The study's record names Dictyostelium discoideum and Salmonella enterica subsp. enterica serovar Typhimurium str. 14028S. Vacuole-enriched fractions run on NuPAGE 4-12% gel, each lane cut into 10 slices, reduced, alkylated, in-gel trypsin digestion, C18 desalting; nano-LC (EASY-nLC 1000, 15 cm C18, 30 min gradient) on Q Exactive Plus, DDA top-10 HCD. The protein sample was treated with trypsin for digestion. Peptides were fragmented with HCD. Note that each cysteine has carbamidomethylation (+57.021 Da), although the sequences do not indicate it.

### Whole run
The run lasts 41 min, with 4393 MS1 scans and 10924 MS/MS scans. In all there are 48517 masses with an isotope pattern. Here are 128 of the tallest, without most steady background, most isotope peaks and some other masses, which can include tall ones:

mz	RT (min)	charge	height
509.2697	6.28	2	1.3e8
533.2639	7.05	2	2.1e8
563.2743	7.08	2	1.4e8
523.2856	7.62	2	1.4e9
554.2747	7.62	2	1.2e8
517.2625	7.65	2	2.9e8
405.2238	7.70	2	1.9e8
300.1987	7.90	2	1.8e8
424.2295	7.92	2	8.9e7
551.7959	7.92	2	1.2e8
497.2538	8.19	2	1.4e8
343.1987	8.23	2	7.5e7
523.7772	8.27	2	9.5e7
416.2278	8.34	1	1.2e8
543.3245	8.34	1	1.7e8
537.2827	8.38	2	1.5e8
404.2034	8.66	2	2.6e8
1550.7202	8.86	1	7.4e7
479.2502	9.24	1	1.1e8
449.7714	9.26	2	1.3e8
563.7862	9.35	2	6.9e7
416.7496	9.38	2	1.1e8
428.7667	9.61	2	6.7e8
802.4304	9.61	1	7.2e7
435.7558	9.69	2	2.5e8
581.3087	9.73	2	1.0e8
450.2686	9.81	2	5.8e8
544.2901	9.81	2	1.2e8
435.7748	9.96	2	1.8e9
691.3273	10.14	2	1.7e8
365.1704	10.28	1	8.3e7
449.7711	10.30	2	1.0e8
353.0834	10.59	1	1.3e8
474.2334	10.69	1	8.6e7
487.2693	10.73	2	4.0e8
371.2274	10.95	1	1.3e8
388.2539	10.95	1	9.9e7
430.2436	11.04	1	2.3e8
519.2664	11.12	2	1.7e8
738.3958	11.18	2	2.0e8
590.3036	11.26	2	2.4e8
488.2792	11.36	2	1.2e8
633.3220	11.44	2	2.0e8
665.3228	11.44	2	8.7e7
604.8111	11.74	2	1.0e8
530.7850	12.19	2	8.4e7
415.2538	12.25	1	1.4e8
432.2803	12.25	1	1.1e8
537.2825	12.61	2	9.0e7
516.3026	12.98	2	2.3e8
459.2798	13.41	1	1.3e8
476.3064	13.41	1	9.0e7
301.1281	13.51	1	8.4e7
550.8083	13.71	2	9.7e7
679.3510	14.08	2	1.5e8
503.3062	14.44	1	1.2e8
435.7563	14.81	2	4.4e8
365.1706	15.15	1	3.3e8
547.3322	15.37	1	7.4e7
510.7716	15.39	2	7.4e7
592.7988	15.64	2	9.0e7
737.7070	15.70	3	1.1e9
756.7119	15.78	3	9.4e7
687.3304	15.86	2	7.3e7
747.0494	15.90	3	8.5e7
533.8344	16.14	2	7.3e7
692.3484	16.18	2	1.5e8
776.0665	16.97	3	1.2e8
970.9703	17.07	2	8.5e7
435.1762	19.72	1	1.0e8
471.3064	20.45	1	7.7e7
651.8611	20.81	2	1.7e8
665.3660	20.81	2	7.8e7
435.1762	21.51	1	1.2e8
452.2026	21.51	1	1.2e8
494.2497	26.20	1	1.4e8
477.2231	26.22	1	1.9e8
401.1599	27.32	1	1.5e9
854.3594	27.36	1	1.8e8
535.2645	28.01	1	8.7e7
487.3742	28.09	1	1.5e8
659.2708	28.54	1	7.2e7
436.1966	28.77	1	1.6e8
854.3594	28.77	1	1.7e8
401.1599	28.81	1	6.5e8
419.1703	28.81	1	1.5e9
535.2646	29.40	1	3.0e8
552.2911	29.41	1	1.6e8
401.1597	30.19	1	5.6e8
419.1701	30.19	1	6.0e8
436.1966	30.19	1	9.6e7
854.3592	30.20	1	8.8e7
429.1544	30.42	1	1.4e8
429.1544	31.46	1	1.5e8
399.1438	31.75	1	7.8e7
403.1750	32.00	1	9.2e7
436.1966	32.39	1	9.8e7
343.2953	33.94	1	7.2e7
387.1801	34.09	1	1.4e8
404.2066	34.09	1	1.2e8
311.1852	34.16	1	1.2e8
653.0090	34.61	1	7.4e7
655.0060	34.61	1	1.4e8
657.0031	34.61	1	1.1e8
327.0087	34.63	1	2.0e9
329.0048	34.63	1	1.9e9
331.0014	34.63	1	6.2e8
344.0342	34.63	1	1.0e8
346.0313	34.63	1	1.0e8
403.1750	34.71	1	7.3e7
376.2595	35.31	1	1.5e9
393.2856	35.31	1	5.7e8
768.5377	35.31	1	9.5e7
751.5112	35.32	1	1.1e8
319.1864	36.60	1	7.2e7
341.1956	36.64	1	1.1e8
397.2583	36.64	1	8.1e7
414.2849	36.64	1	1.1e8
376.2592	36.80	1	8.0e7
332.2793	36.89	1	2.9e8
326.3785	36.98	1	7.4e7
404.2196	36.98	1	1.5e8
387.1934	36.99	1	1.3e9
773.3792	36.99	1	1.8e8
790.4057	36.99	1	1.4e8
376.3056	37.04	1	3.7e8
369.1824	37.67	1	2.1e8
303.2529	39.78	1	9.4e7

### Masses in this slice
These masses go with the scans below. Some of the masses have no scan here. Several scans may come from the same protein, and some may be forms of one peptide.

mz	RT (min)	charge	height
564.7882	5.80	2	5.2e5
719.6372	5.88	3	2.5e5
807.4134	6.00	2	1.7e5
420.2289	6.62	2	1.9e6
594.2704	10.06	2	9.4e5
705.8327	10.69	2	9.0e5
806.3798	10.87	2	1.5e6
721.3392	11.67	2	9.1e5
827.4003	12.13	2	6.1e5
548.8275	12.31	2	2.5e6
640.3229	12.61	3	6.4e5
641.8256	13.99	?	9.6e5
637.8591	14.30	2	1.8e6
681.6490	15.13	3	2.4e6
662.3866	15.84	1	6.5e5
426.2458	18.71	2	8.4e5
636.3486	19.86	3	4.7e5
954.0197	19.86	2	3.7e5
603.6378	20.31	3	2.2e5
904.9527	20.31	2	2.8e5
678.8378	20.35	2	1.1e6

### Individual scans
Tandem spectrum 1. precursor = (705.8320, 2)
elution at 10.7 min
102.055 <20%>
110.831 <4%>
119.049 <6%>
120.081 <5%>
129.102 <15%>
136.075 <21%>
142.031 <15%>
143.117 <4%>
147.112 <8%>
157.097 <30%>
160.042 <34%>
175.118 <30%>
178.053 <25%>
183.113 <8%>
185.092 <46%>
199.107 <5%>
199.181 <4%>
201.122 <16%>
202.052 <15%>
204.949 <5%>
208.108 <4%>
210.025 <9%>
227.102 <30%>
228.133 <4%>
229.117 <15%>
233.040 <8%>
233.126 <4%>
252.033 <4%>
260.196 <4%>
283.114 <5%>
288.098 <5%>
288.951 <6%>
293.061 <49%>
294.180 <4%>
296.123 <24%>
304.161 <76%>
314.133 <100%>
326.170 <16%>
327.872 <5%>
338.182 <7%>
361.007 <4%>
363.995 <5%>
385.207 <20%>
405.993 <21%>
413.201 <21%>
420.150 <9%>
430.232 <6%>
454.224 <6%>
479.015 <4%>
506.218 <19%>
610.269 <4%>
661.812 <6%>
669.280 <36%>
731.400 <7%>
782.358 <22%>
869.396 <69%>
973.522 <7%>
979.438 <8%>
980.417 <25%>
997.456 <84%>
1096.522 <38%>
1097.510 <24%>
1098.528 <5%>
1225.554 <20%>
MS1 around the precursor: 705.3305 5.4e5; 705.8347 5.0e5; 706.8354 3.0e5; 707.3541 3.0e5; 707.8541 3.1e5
Candidate: SPEVQSLYSDER via the M+1 peak
Est. probability: 99%
Protein: DUF307 family protein (CAX1, Q54WZ6)
Labelled peaks: b3 at 314.133, y8 at 997.456, y2 at 304.161, y7 at 869.396, b2 at 185.092, y9 at 1096.522, y5 at 669.280, internal-PE at 227.102, y1 at 175.118, a2 at 157.097, b3-H2O at 296.123, y6 at 782.358, b4 at 413.201, imm(Y) at 136.075, y10 at 1225.554, a4 at 385.207, imm(E) at 102.055, y4 at 506.218, internal-SL at 201.122, internal-PEV at 326.170, internal-EV at 229.117, y8-H2O at 979.438, internal-SL-H2O at 183.113, y11++ at 661.812, internal-PEVQ at 454.224, internal-PE-CO at 199.107, internal-VQ at 228.133

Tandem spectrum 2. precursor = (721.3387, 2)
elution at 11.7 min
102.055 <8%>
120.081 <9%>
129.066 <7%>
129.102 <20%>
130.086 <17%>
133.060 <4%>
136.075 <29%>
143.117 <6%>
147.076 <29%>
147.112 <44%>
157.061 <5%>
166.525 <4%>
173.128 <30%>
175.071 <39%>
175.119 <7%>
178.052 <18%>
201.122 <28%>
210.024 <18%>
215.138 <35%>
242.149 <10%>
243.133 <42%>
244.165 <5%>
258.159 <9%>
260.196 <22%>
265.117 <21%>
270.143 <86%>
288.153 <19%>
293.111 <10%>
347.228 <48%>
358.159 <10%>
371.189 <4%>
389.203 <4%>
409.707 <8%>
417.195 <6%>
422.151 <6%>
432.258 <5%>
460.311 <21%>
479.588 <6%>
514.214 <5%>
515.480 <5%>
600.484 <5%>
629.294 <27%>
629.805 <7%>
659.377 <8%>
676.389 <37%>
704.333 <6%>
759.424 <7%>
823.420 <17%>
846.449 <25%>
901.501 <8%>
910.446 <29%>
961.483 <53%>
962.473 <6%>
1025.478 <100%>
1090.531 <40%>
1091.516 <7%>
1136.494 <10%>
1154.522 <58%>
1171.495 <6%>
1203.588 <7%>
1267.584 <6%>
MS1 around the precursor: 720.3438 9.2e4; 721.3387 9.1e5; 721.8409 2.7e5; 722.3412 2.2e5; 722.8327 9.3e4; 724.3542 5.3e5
Candidate: SSLEDSM[Oxidation]SELSIK
Est. probability: 99%
Protein: ABC transporter F family member 4 (abcF4, Q8T6B4)
Labelled peaks: y9 at 1025.478, b3-H2O at 270.143, y10 at 1154.522, y9-CH4SO at 961.483, y3 at 347.228, y1 at 147.112, internal-LE at 243.133, b2 at 175.071, y6 at 676.389, internal-LE-CO at 215.138, internal-SL-CO at 173.128, a2 at 147.076, y8 at 910.446, internal-SL at 201.122, y8-CH4SO at 846.449, y2 at 260.196, y4 at 460.311, y1-H2O at 129.102, b3 at 288.153, y7 at 823.420, y1-NH3 at 130.086, internal-LED at 358.159, imm(E) at 102.055, y7-CH4SO at 759.424, b4 at 417.195, b2-H2O at 157.061, b5-H2O at 514.214, a4 at 389.203

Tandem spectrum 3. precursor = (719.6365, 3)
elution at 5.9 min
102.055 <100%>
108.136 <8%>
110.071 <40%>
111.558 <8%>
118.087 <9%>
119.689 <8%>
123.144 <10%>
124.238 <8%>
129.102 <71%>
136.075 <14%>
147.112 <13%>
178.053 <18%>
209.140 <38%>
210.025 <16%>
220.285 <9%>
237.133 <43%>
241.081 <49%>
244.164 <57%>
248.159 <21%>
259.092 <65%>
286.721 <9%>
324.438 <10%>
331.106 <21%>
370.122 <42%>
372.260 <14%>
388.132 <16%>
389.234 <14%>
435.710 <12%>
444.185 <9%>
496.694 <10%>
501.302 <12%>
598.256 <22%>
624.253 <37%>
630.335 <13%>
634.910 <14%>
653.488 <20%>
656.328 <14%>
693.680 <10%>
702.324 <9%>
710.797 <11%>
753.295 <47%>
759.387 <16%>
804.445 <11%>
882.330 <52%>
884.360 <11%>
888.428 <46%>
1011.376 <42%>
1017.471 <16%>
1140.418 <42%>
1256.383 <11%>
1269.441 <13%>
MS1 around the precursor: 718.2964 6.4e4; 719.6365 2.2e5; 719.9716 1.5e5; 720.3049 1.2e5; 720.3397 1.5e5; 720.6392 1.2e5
Candidate: HVEEEEEEEEEEEEKPK
Est. probability: 99%
Protein: ABC transporter F family member 4 (abcF4, Q8T6B4)
Labelled peaks: imm(E) at 102.055, y1-H2O at 129.102, internal-EE at 259.092, y2 at 244.164, b7 at 882.330, internal-EE-H2O at 241.081, b6 at 753.295, y7 at 888.428, b2 at 237.133, b8 at 1011.376, b9 at 1140.418, internal-EEE-H2O at 370.122, imm(H) at 110.071, a2 at 209.140, b5 at 624.253, y6 at 759.387, internal-EEE at 388.132, y8 at 1017.471, y3 at 372.260, y5 at 630.335, y1 at 147.112, y4 at 501.302, y7-H2O++ at 435.710

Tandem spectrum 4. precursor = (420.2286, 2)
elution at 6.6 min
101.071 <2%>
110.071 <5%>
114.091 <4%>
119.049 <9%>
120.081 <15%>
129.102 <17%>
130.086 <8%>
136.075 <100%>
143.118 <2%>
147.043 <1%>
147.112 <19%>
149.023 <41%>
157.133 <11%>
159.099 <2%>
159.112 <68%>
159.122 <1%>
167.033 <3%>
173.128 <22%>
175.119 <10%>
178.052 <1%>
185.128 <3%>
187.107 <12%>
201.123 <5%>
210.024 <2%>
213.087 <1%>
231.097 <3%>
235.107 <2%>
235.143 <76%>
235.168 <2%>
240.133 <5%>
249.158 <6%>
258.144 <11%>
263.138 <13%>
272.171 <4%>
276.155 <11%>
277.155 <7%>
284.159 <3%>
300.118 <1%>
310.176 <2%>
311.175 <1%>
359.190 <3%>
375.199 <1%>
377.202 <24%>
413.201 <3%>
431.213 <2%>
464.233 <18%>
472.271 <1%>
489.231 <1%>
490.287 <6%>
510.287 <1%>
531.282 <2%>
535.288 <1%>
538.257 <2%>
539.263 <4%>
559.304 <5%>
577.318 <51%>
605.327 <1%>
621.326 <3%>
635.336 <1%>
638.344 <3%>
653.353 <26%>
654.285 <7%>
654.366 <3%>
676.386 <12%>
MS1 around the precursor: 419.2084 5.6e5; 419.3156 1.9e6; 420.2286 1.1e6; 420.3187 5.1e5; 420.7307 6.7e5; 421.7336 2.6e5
Candidate: YVLSTEK
Est. probability: 95%
Protein: Alpha-protein kinase vwkA (vwkA, Q6B9X6)
Labelled peaks: imm(Y) at 136.075, a2 at 235.143, y5 at 577.318, y3 at 377.202, internal-LS-CO at 173.128, y1 at 147.112, y4 at 464.233, y1-H2O at 129.102, b2 at 263.138, y6 at 676.386, y2-H2O at 258.144, y2 at 276.155, y1-NH3 at 130.086, internal-LS at 201.123, y5-H2O at 559.304, y3-H2O at 359.190, internal-TE at 231.097, internal-LSTE at 431.213, internal-TE-H2O at 213.087

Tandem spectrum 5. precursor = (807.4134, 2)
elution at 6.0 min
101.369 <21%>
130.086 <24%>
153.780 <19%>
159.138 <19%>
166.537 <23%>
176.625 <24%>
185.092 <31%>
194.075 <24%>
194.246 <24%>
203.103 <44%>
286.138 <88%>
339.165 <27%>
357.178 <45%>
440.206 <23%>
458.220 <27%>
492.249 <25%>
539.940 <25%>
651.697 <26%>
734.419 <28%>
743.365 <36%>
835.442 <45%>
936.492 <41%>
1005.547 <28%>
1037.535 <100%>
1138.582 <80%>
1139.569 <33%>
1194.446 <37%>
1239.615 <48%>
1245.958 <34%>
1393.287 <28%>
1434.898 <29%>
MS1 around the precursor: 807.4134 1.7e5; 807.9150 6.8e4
Candidate: TTTATTTTTTATTNVK
Est. probability: 90%
Protein: DH domain-containing protein (gxcII, Q54XW8)
Labelled peaks: y10 at 1037.535, b3-H2O at 286.138, y11 at 1138.582, y12 at 1239.615, y8 at 835.442, b4-H2O at 357.178, b2 at 203.103, y9 at 936.492, b2-H2O at 185.092, b5-H2O at 458.220, y1-NH3 at 130.086

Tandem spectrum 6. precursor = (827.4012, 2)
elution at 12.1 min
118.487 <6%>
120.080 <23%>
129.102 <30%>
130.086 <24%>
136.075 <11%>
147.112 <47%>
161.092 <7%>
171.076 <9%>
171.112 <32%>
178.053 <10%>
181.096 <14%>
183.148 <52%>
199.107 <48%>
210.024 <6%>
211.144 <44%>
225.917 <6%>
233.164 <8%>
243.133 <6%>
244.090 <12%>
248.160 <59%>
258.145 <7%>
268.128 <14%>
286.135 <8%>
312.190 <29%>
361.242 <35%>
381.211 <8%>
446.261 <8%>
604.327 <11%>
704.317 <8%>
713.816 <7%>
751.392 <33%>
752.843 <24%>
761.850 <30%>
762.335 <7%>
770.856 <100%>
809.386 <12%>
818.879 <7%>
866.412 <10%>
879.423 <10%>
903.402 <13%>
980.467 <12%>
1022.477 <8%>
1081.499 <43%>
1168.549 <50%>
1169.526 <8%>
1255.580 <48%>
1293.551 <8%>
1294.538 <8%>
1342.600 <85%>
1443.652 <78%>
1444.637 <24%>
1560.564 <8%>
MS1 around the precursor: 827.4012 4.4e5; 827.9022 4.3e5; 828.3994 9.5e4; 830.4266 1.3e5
Candidate: LPTSSSTNDFNEITK
Est. probability: 99%
Protein: Tiny macrocysts protein C (tmcC, Q5FBC4)
Labelled peaks: y14++ at 770.856, y12 at 1342.600, y13 at 1443.652, y2 at 248.160, a2 at 183.148, y10 at 1168.549, internal-PT at 199.107, y11 at 1255.580, y1 at 147.112, b2 at 211.144, y9 at 1081.499, y3 at 361.242, y6 at 751.392, internal-PT-CO at 171.112, y14-H2O++ at 761.850, y1-H2O at 129.102, b3 at 312.190, y1-NH3 at 130.086, imm(F) at 120.080, internal-PT-H2O at 181.096, b9 at 903.402, internal-NE at 244.090, y8 at 980.467, y5 at 604.327, y7 at 866.412, b12 at 1293.551, b4-H2O at 381.211, y14-NH3++ at 762.335, parent-NH3++ at 818.879, y13-NH3++ at 713.816, internal-EI at 243.133

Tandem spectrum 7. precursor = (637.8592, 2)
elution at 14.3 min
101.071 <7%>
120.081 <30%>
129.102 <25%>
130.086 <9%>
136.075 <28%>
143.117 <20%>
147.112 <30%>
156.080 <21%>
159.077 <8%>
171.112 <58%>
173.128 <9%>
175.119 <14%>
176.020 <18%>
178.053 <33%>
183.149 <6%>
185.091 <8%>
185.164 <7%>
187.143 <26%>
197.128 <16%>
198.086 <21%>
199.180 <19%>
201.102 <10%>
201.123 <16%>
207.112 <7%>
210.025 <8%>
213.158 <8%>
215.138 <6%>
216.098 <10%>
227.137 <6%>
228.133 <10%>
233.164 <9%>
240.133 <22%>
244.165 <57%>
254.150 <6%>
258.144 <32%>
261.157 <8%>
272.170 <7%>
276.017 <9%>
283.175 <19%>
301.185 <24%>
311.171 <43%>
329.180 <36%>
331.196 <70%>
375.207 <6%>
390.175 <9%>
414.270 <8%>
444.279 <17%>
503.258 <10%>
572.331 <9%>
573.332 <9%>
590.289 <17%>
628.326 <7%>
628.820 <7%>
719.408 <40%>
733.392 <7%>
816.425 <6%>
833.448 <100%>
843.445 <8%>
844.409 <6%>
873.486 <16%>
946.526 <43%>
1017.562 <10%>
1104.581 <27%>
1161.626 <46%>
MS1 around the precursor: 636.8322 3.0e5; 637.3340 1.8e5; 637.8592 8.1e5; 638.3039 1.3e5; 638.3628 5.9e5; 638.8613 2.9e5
Candidate: IGSAINFQISPK
Est. probability: 99%
Protein: Lysosomal dipeptide transporter MFSD1 (mfsd1, Q54HV5)
Labelled peaks: y7 at 833.448, y3 at 331.196, b2 at 171.112, y2 at 244.165, y11 at 1161.626, y8 at 946.526, b4-H2O at 311.171, y6 at 719.408, b4 at 329.180, b3 at 258.144, imm(F) at 120.081, y1 at 147.112, y1-H2O at 129.102, a4 at 301.185, b3-H2O at 240.133, internal-GSA-H2O at 198.086, a2 at 143.117, y4 at 444.279, internal-IS at 201.123, internal-GSA at 216.098, internal-INFQ at 503.258, internal-IN at 228.133, y9 at 1017.562, internal-IS-CO at 173.128, internal-NFQ at 390.175, y1-NH3 at 130.086, internal-SA at 159.077, internal-SP at 185.091, imm(Q) at 101.071, y7-NH3 at 816.425, y2-NH3 at 227.137

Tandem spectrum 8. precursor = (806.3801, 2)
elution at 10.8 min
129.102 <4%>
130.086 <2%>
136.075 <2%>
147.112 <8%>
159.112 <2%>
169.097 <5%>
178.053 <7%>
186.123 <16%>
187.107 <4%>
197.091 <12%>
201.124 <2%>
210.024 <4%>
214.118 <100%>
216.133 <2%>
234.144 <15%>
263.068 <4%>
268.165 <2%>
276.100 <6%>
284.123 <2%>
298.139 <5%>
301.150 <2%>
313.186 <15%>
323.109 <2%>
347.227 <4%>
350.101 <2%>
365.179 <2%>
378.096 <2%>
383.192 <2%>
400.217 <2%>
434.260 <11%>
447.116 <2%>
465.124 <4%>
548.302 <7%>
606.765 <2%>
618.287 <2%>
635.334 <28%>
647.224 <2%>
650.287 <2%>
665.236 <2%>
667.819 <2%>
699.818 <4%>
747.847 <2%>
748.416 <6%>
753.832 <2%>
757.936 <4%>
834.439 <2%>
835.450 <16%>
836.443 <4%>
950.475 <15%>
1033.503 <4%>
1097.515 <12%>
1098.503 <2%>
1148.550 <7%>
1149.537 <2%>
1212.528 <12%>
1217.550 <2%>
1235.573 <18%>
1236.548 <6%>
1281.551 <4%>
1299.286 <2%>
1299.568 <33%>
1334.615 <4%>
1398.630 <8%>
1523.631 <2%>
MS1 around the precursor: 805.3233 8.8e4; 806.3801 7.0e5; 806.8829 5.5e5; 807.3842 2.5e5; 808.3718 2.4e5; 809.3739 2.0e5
Candidate: VNVSDM[Oxidation]DSISNSLSK
Est. probability: 99%
Protein: Alpha-protein kinase vwkA (vwkA, Q6B9X6)
Labelled peaks: b2 at 214.118, y12 at 1299.568, y6 at 635.334, y12-CH4SO at 1235.573, y8 at 835.450, a2 at 186.123, y2 at 234.144, y9 at 950.475, b3 at 313.186, y11 at 1212.528, y10 at 1097.515, b2-NH3 at 197.091, y4 at 434.260, y13 at 1398.630, y1 at 147.112, y5 at 548.302, y7 at 748.416, internal-VS-H2O at 169.097, y13++ at 699.818, y3 at 347.227, y1-H2O at 129.102, y12-H2O at 1281.551, internal-DM[Oxidation] at 263.068, internal-VS at 187.107, internal-SDM[Oxidation]D at 465.124, internal-DM[Oxidation]D at 378.096, b4-NH3 at 383.192, internal-SDM[Oxidation] at 350.101, y12-CH4SO++ at 618.287, internal-NVS at 301.150, y2-H2O at 216.133, internal-SI at 201.124, y11++ at 606.765, b4 at 400.217, y12++ at 650.287, y1-NH3 at 130.086, y13-CH4SO++ at 667.819, internal-VS-CO at 159.112

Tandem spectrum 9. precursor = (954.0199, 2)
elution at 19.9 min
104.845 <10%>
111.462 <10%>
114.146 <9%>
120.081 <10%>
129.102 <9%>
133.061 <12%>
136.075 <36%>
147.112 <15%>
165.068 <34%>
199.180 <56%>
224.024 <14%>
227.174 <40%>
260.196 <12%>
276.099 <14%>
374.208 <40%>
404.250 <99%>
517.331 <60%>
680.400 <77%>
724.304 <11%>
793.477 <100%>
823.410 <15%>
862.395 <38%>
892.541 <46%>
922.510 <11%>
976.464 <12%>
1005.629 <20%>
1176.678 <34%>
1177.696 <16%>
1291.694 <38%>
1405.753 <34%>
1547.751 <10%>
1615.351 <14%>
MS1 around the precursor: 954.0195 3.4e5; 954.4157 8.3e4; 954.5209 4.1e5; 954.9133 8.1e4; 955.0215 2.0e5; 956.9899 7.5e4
Candidate: LIM[Oxidation]QNDGNLVLYIGSLK
Est. probability: 99%
Protein: Comitin (comA, Q03380)
Labelled peaks: y7 at 793.477, y4 at 404.250, y6 at 680.400, y5 at 517.331, a2 at 199.180, y8 at 892.541, b2 at 227.174, b3 at 374.208, imm(Y) at 136.075, y11 at 1176.678, y13 at 1405.753, y9 at 1005.629, y1 at 147.112, internal-M[Oxidation]Q at 276.099, y2 at 260.196, y1-H2O at 129.102

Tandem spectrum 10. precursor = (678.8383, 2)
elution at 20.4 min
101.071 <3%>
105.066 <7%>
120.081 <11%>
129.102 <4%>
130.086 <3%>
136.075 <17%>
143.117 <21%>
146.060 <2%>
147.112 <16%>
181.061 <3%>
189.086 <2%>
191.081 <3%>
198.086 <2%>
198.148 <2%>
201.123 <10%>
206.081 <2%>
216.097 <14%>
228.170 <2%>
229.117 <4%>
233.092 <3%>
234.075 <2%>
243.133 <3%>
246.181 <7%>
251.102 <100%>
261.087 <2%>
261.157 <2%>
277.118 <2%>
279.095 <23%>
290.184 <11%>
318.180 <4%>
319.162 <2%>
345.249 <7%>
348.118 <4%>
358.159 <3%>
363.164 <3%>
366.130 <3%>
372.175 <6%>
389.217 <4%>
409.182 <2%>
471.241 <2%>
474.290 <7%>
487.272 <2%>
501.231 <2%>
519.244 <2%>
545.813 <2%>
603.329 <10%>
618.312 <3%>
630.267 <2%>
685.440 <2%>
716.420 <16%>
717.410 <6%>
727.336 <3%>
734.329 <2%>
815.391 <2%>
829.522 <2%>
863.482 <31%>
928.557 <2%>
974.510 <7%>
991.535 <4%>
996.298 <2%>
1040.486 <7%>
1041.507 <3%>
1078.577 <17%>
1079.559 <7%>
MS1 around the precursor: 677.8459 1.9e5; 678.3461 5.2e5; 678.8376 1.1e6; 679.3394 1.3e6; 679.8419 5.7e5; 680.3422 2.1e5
Candidate: DYSQFLEEVVK
Est. probability: 99%
Protein: Tiny macrocysts protein C (tmcC, Q5FBC4) (or a close relative)
Labelled peaks: a2 at 251.102, y7 at 863.482, b2 at 279.095, imm(Y) at 136.075, y9 at 1078.577, y1 at 147.112, y6 at 716.420, internal-SQ at 216.097, imm(F) at 120.081, internal-EV-CO at 201.123, y5 at 603.329, y2 at 246.181, y4 at 474.290, y3 at 345.249, y8-NH3 at 974.510, internal-LEE at 372.175, b3-H2O at 348.118, internal-QFL at 389.217, y1-H2O at 129.102, internal-EV at 229.117, y8 at 991.535, y1-NH3 at 130.086, internal-SQF at 363.164, imm(Q) at 101.071, b3 at 366.130, internal-LE at 243.133, internal-EEV at 358.159, internal-LEEV at 471.241, internal-SQ-H2O at 198.086, internal-FL at 261.157, y8-H2O++ at 487.272, b2-H2O at 261.087, internal-FLEE at 519.244, y2-H2O at 228.170

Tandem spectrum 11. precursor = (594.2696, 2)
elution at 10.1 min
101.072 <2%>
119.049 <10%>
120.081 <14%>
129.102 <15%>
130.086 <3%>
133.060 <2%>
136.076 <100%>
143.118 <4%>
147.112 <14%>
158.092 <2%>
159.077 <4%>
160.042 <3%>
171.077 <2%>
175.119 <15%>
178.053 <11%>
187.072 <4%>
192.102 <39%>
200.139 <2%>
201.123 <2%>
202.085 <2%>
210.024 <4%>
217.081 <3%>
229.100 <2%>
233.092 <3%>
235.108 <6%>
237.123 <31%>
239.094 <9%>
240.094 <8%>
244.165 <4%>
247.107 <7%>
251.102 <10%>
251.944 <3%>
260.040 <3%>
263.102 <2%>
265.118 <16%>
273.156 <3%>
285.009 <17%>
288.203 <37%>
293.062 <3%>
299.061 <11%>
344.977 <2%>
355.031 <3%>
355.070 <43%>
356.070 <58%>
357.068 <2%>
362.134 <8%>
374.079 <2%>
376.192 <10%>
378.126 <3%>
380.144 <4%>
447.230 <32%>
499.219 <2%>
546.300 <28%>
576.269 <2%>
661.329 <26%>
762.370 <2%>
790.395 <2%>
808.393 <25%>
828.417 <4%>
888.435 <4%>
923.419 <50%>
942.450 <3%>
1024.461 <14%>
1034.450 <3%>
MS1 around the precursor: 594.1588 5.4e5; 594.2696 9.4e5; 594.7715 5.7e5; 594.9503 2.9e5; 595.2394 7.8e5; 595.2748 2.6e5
Candidate: YTDFDVASNR
Est. probability: 99%
Protein: Alpha-protein kinase vwkA (vwkA, Q6B9X6)
Labelled peaks: imm(Y) at 136.076, y8 at 923.419, y4 at 447.230, a2 at 237.123, y5 at 546.300, y6 at 661.329, y7 at 808.393, b2 at 265.118, y1 at 175.119, y9 at 1024.461, imm(F) at 120.081, y3 at 376.192, b3-H2O at 362.134, b2-H2O at 247.107, internal-DF-CO at 235.108, internal-AS at 159.077, b3 at 380.144, internal-DFD at 378.126, internal-TD at 217.081, internal-DF at 263.102, y1-NH3 at 158.092, y7-H2O at 790.395

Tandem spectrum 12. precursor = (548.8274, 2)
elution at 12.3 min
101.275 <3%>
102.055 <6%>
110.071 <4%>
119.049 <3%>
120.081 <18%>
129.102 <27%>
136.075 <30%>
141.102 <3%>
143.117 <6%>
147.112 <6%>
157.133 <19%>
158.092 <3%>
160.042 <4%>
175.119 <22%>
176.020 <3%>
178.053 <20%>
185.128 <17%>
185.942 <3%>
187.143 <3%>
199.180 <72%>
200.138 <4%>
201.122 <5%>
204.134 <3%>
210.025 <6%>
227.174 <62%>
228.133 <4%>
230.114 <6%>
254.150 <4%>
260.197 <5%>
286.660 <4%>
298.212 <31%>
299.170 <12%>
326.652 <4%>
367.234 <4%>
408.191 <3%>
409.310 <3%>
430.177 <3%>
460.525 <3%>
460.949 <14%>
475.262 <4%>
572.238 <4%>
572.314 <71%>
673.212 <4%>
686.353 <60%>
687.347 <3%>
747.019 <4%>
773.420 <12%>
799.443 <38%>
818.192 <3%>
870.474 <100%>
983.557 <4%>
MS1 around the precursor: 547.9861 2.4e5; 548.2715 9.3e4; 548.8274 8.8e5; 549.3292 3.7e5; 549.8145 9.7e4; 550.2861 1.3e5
Candidate: LLALNPNSVR
Est. probability: 99%
Protein: Tiny macrocysts protein C (tmcC, Q5FBC4) (or a close relative)
Labelled peaks: y8 at 870.474, a2 at 199.180, y5 at 572.314, b2 at 227.174, y6 at 686.353, y7 at 799.443, b3 at 298.212, y1 at 175.119, internal-LA-CO at 157.133, internal-LA at 185.128, internal-ALN at 299.170, internal-LN at 228.133, y5++ at 286.660, y9 at 983.557, y4 at 475.262, internal-LN-CO at 200.138, y1-NH3 at 158.092

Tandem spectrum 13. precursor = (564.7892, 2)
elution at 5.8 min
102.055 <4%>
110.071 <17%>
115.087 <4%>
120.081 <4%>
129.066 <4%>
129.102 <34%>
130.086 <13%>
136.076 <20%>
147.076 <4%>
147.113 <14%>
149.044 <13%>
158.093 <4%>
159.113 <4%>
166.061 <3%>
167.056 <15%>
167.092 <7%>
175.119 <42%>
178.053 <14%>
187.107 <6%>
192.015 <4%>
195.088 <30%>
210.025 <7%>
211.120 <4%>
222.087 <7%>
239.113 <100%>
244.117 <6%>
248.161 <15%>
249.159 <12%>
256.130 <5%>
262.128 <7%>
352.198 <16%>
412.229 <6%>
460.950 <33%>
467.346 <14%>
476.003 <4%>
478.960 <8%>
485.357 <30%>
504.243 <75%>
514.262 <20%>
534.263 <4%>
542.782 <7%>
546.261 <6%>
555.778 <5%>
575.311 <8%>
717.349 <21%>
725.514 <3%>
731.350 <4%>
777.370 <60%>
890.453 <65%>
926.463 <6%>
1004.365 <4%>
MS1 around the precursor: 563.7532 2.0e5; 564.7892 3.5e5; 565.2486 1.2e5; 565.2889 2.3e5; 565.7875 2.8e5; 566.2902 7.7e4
Candidate: THISDESALR
Est. probability: 90%
Protein: Alpha-protein kinase vwkA (vwkA, Q6B9X6)
Labelled peaks: b2 at 239.113, y8 at 890.453, y7 at 777.370, y1 at 175.119, y9++ at 514.262, imm(H) at 110.071, b3 at 352.198, y5 at 575.311, parent-H2O++ at 555.778, a2 at 211.120, imm(E) at 102.055, y1-NH3 at 158.093

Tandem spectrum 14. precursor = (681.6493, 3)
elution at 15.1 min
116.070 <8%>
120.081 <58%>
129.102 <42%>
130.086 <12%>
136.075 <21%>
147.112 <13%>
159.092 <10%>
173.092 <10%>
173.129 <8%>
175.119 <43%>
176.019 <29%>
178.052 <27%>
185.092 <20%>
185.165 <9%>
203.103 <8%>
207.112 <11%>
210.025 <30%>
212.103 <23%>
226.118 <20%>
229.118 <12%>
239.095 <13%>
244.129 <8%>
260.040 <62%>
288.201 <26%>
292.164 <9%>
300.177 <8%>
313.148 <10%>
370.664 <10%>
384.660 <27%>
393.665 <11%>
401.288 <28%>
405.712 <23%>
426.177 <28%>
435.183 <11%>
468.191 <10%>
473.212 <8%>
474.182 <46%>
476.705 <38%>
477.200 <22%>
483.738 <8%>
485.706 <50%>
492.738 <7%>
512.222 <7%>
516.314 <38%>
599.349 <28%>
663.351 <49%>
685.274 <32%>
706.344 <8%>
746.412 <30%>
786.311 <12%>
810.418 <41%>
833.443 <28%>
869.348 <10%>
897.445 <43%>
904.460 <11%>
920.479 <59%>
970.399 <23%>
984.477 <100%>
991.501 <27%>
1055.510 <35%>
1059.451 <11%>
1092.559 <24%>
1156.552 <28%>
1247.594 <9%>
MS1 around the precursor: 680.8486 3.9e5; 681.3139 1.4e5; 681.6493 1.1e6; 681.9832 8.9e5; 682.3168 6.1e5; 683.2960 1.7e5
Candidate: DKDDPNTTTASSFM[Oxidation]DILR
Est. probability: 99%
Protein: Lysosomal dipeptide transporter MFSD1 (mfsd1, Q54HV5)
Labelled peaks: y8 at 984.477, y8-CH4SO at 920.479, imm(F) at 120.081, b9-H2O++ at 485.706, y5 at 663.351, b4 at 474.182, y1 at 175.119, y7 at 897.445, y6 at 810.418, y4 at 516.314, y9 at 1055.510, b6 at 685.274, y6-CH4SO at 746.412, y10 at 1156.552, y3 at 401.288, y5-CH4SO at 599.349, y7-CH4SO at 833.443, b7-H2O++ at 384.660, y2 at 288.201, y10-CH4SO at 1092.559, y6++ at 405.712, b9-H2O at 970.399, internal-PN at 212.103, b2-H2O at 226.118, internal-TT-H2O at 185.092, b7 at 786.311, internal-DI at 229.118, b8-H2O++ at 435.183, b10 at 1059.451, b7++ at 393.665, b8-H2O at 869.348, internal-PNT at 313.148, internal-TA at 173.092, b2 at 244.129, internal-TT at 203.103, y8-H2O++ at 483.738, y8++ at 492.738

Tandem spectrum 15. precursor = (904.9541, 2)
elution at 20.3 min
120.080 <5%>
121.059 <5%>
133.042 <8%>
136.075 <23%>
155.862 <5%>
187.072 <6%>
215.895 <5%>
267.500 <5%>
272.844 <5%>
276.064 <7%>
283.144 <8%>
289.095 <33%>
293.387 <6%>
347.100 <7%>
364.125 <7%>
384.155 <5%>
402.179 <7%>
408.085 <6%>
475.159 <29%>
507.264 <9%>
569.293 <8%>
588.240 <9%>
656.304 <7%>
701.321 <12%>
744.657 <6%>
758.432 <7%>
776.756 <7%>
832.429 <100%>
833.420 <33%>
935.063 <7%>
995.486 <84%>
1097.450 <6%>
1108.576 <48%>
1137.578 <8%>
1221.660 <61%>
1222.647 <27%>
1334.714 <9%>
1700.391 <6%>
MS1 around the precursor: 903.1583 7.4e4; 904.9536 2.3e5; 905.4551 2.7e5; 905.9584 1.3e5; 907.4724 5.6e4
Candidate: ADCQILLYPVEAFNR
Est. probability: 99%
Protein: DUF307 family protein (CAX1, Q54WZ6)
Labelled peaks: y7 at 832.429, y8 at 995.486, y10 at 1221.660, y9 at 1108.576, internal-CQ at 289.095, b4 at 475.159, imm(Y) at 136.075, b6 at 701.321, b5 at 588.240, y4 at 507.264, imm(C(cam)) at 133.042, internal-CQI at 402.179, b3 at 347.100, internal-DC at 276.064, b2 at 187.072, imm(F) at 120.080

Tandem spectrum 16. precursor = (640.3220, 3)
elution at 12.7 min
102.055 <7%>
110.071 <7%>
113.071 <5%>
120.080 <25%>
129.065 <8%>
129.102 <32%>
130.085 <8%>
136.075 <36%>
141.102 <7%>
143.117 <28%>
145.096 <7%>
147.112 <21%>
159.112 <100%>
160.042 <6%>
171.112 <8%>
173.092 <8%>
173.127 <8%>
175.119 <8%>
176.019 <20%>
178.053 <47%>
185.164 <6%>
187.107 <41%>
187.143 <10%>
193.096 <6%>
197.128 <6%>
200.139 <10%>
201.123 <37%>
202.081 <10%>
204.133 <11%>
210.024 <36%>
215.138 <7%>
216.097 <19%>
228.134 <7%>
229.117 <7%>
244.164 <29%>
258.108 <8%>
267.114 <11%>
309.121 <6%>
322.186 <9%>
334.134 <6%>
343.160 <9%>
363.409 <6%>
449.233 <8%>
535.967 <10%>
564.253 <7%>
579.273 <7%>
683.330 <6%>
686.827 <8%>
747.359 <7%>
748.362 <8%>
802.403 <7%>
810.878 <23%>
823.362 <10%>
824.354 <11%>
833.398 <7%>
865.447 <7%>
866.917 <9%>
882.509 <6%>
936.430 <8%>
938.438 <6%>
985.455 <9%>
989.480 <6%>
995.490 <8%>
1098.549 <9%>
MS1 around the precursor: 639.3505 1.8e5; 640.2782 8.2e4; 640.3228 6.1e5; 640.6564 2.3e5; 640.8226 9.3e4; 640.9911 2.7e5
Candidate: SVLTEQYLGHNIDGSTGK
Est. probability: 90%
Protein: Alpha-protein kinase vwkA (vwkA, Q6B9X6)
Labelled peaks: a2 at 159.112, b2 at 187.107, imm(Y) at 136.075, y1-H2O at 129.102, y1 at 147.112, y2 at 204.133, y11 at 1098.549, y16++ at 866.917, y10 at 985.455, internal-NID at 343.160, y1-NH3 at 130.085, y5 at 449.233, y13-NH3++ at 686.827, imm(E) at 102.055, y6 at 564.253, imm(H) at 110.071

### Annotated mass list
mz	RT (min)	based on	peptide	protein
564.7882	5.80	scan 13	THISDESALR	vwkA
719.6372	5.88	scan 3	HVEEEEEEEEEEEEKPK	abcF4
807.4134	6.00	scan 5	TTTATTTTTTATTNVK	gxcII
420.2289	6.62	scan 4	YVLSTEK	vwkA
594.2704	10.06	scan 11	YTDFDVASNR	vwkA
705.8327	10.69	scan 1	SPEVQSLYSDER via the M+1 peak	CAX1
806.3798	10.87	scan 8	VNVSDM[Oxidation]DSISNSLSK	vwkA
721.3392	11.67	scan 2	SSLEDSM[Oxidation]SELSIK	abcF4
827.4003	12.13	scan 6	LPTSSSTNDFNEITK	tmcC
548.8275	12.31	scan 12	LLALNPNSVR	tmcC (or a close relative)
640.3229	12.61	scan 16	SVLTEQYLGHNIDGSTGK	vwkA
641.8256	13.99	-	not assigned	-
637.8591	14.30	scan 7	IGSAINFQISPK	mfsd1
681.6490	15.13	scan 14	DKDDPNTTTASSFM[Oxidation]DILR	mfsd1
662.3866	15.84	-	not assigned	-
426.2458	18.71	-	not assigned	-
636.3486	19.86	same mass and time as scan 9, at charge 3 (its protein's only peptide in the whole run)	LIM[Oxidation]QNDGNLVLYIGSLK	comA (rests on one peptide)
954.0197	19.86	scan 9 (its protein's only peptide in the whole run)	LIM[Oxidation]QNDGNLVLYIGSLK	comA (rests on one peptide)
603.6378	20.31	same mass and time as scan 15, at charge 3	ADCQILLYPVEAFNR	CAX1
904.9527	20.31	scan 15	ADCQILLYPVEAFNR	CAX1
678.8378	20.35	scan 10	DYSQFLEEVVK	tmcC (or a close relative)

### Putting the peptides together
- Scans 1 and 15: 2 peptides of DUF307 family protein (CAX1, Q54WZ6). These scans cover residues 165-176 and 338-352 of its 791 residues.
- Scans 2 and 3: 2 peptides of ABC transporter F family member 4 (abcF4, Q8T6B4). These scans cover residues 417-429 and 468-484 of its 1142 residues.
- Scans 4, 8, 11, 13 and 16: 5 peptides of Alpha-protein kinase vwkA (vwkA, Q6B9X6). These scans cover residues 5-11, 21-35, 63-72, 167-176 and 331-348 of its 625 residues.
- Scans 6, 10 and 12: 3 peptides of Tiny macrocysts protein C (tmcC, Q5FBC4). These scans cover residues 358-372, 597-606 and 610-620 of its 1400 residues. 2 of the peptides could also come from a close relative.
- Scans 7 and 14: 2 peptides of Lysosomal dipeptide transporter MFSD1 (mfsd1, Q54HV5). These scans cover residues 156-167 and 208-225 of its 506 residues.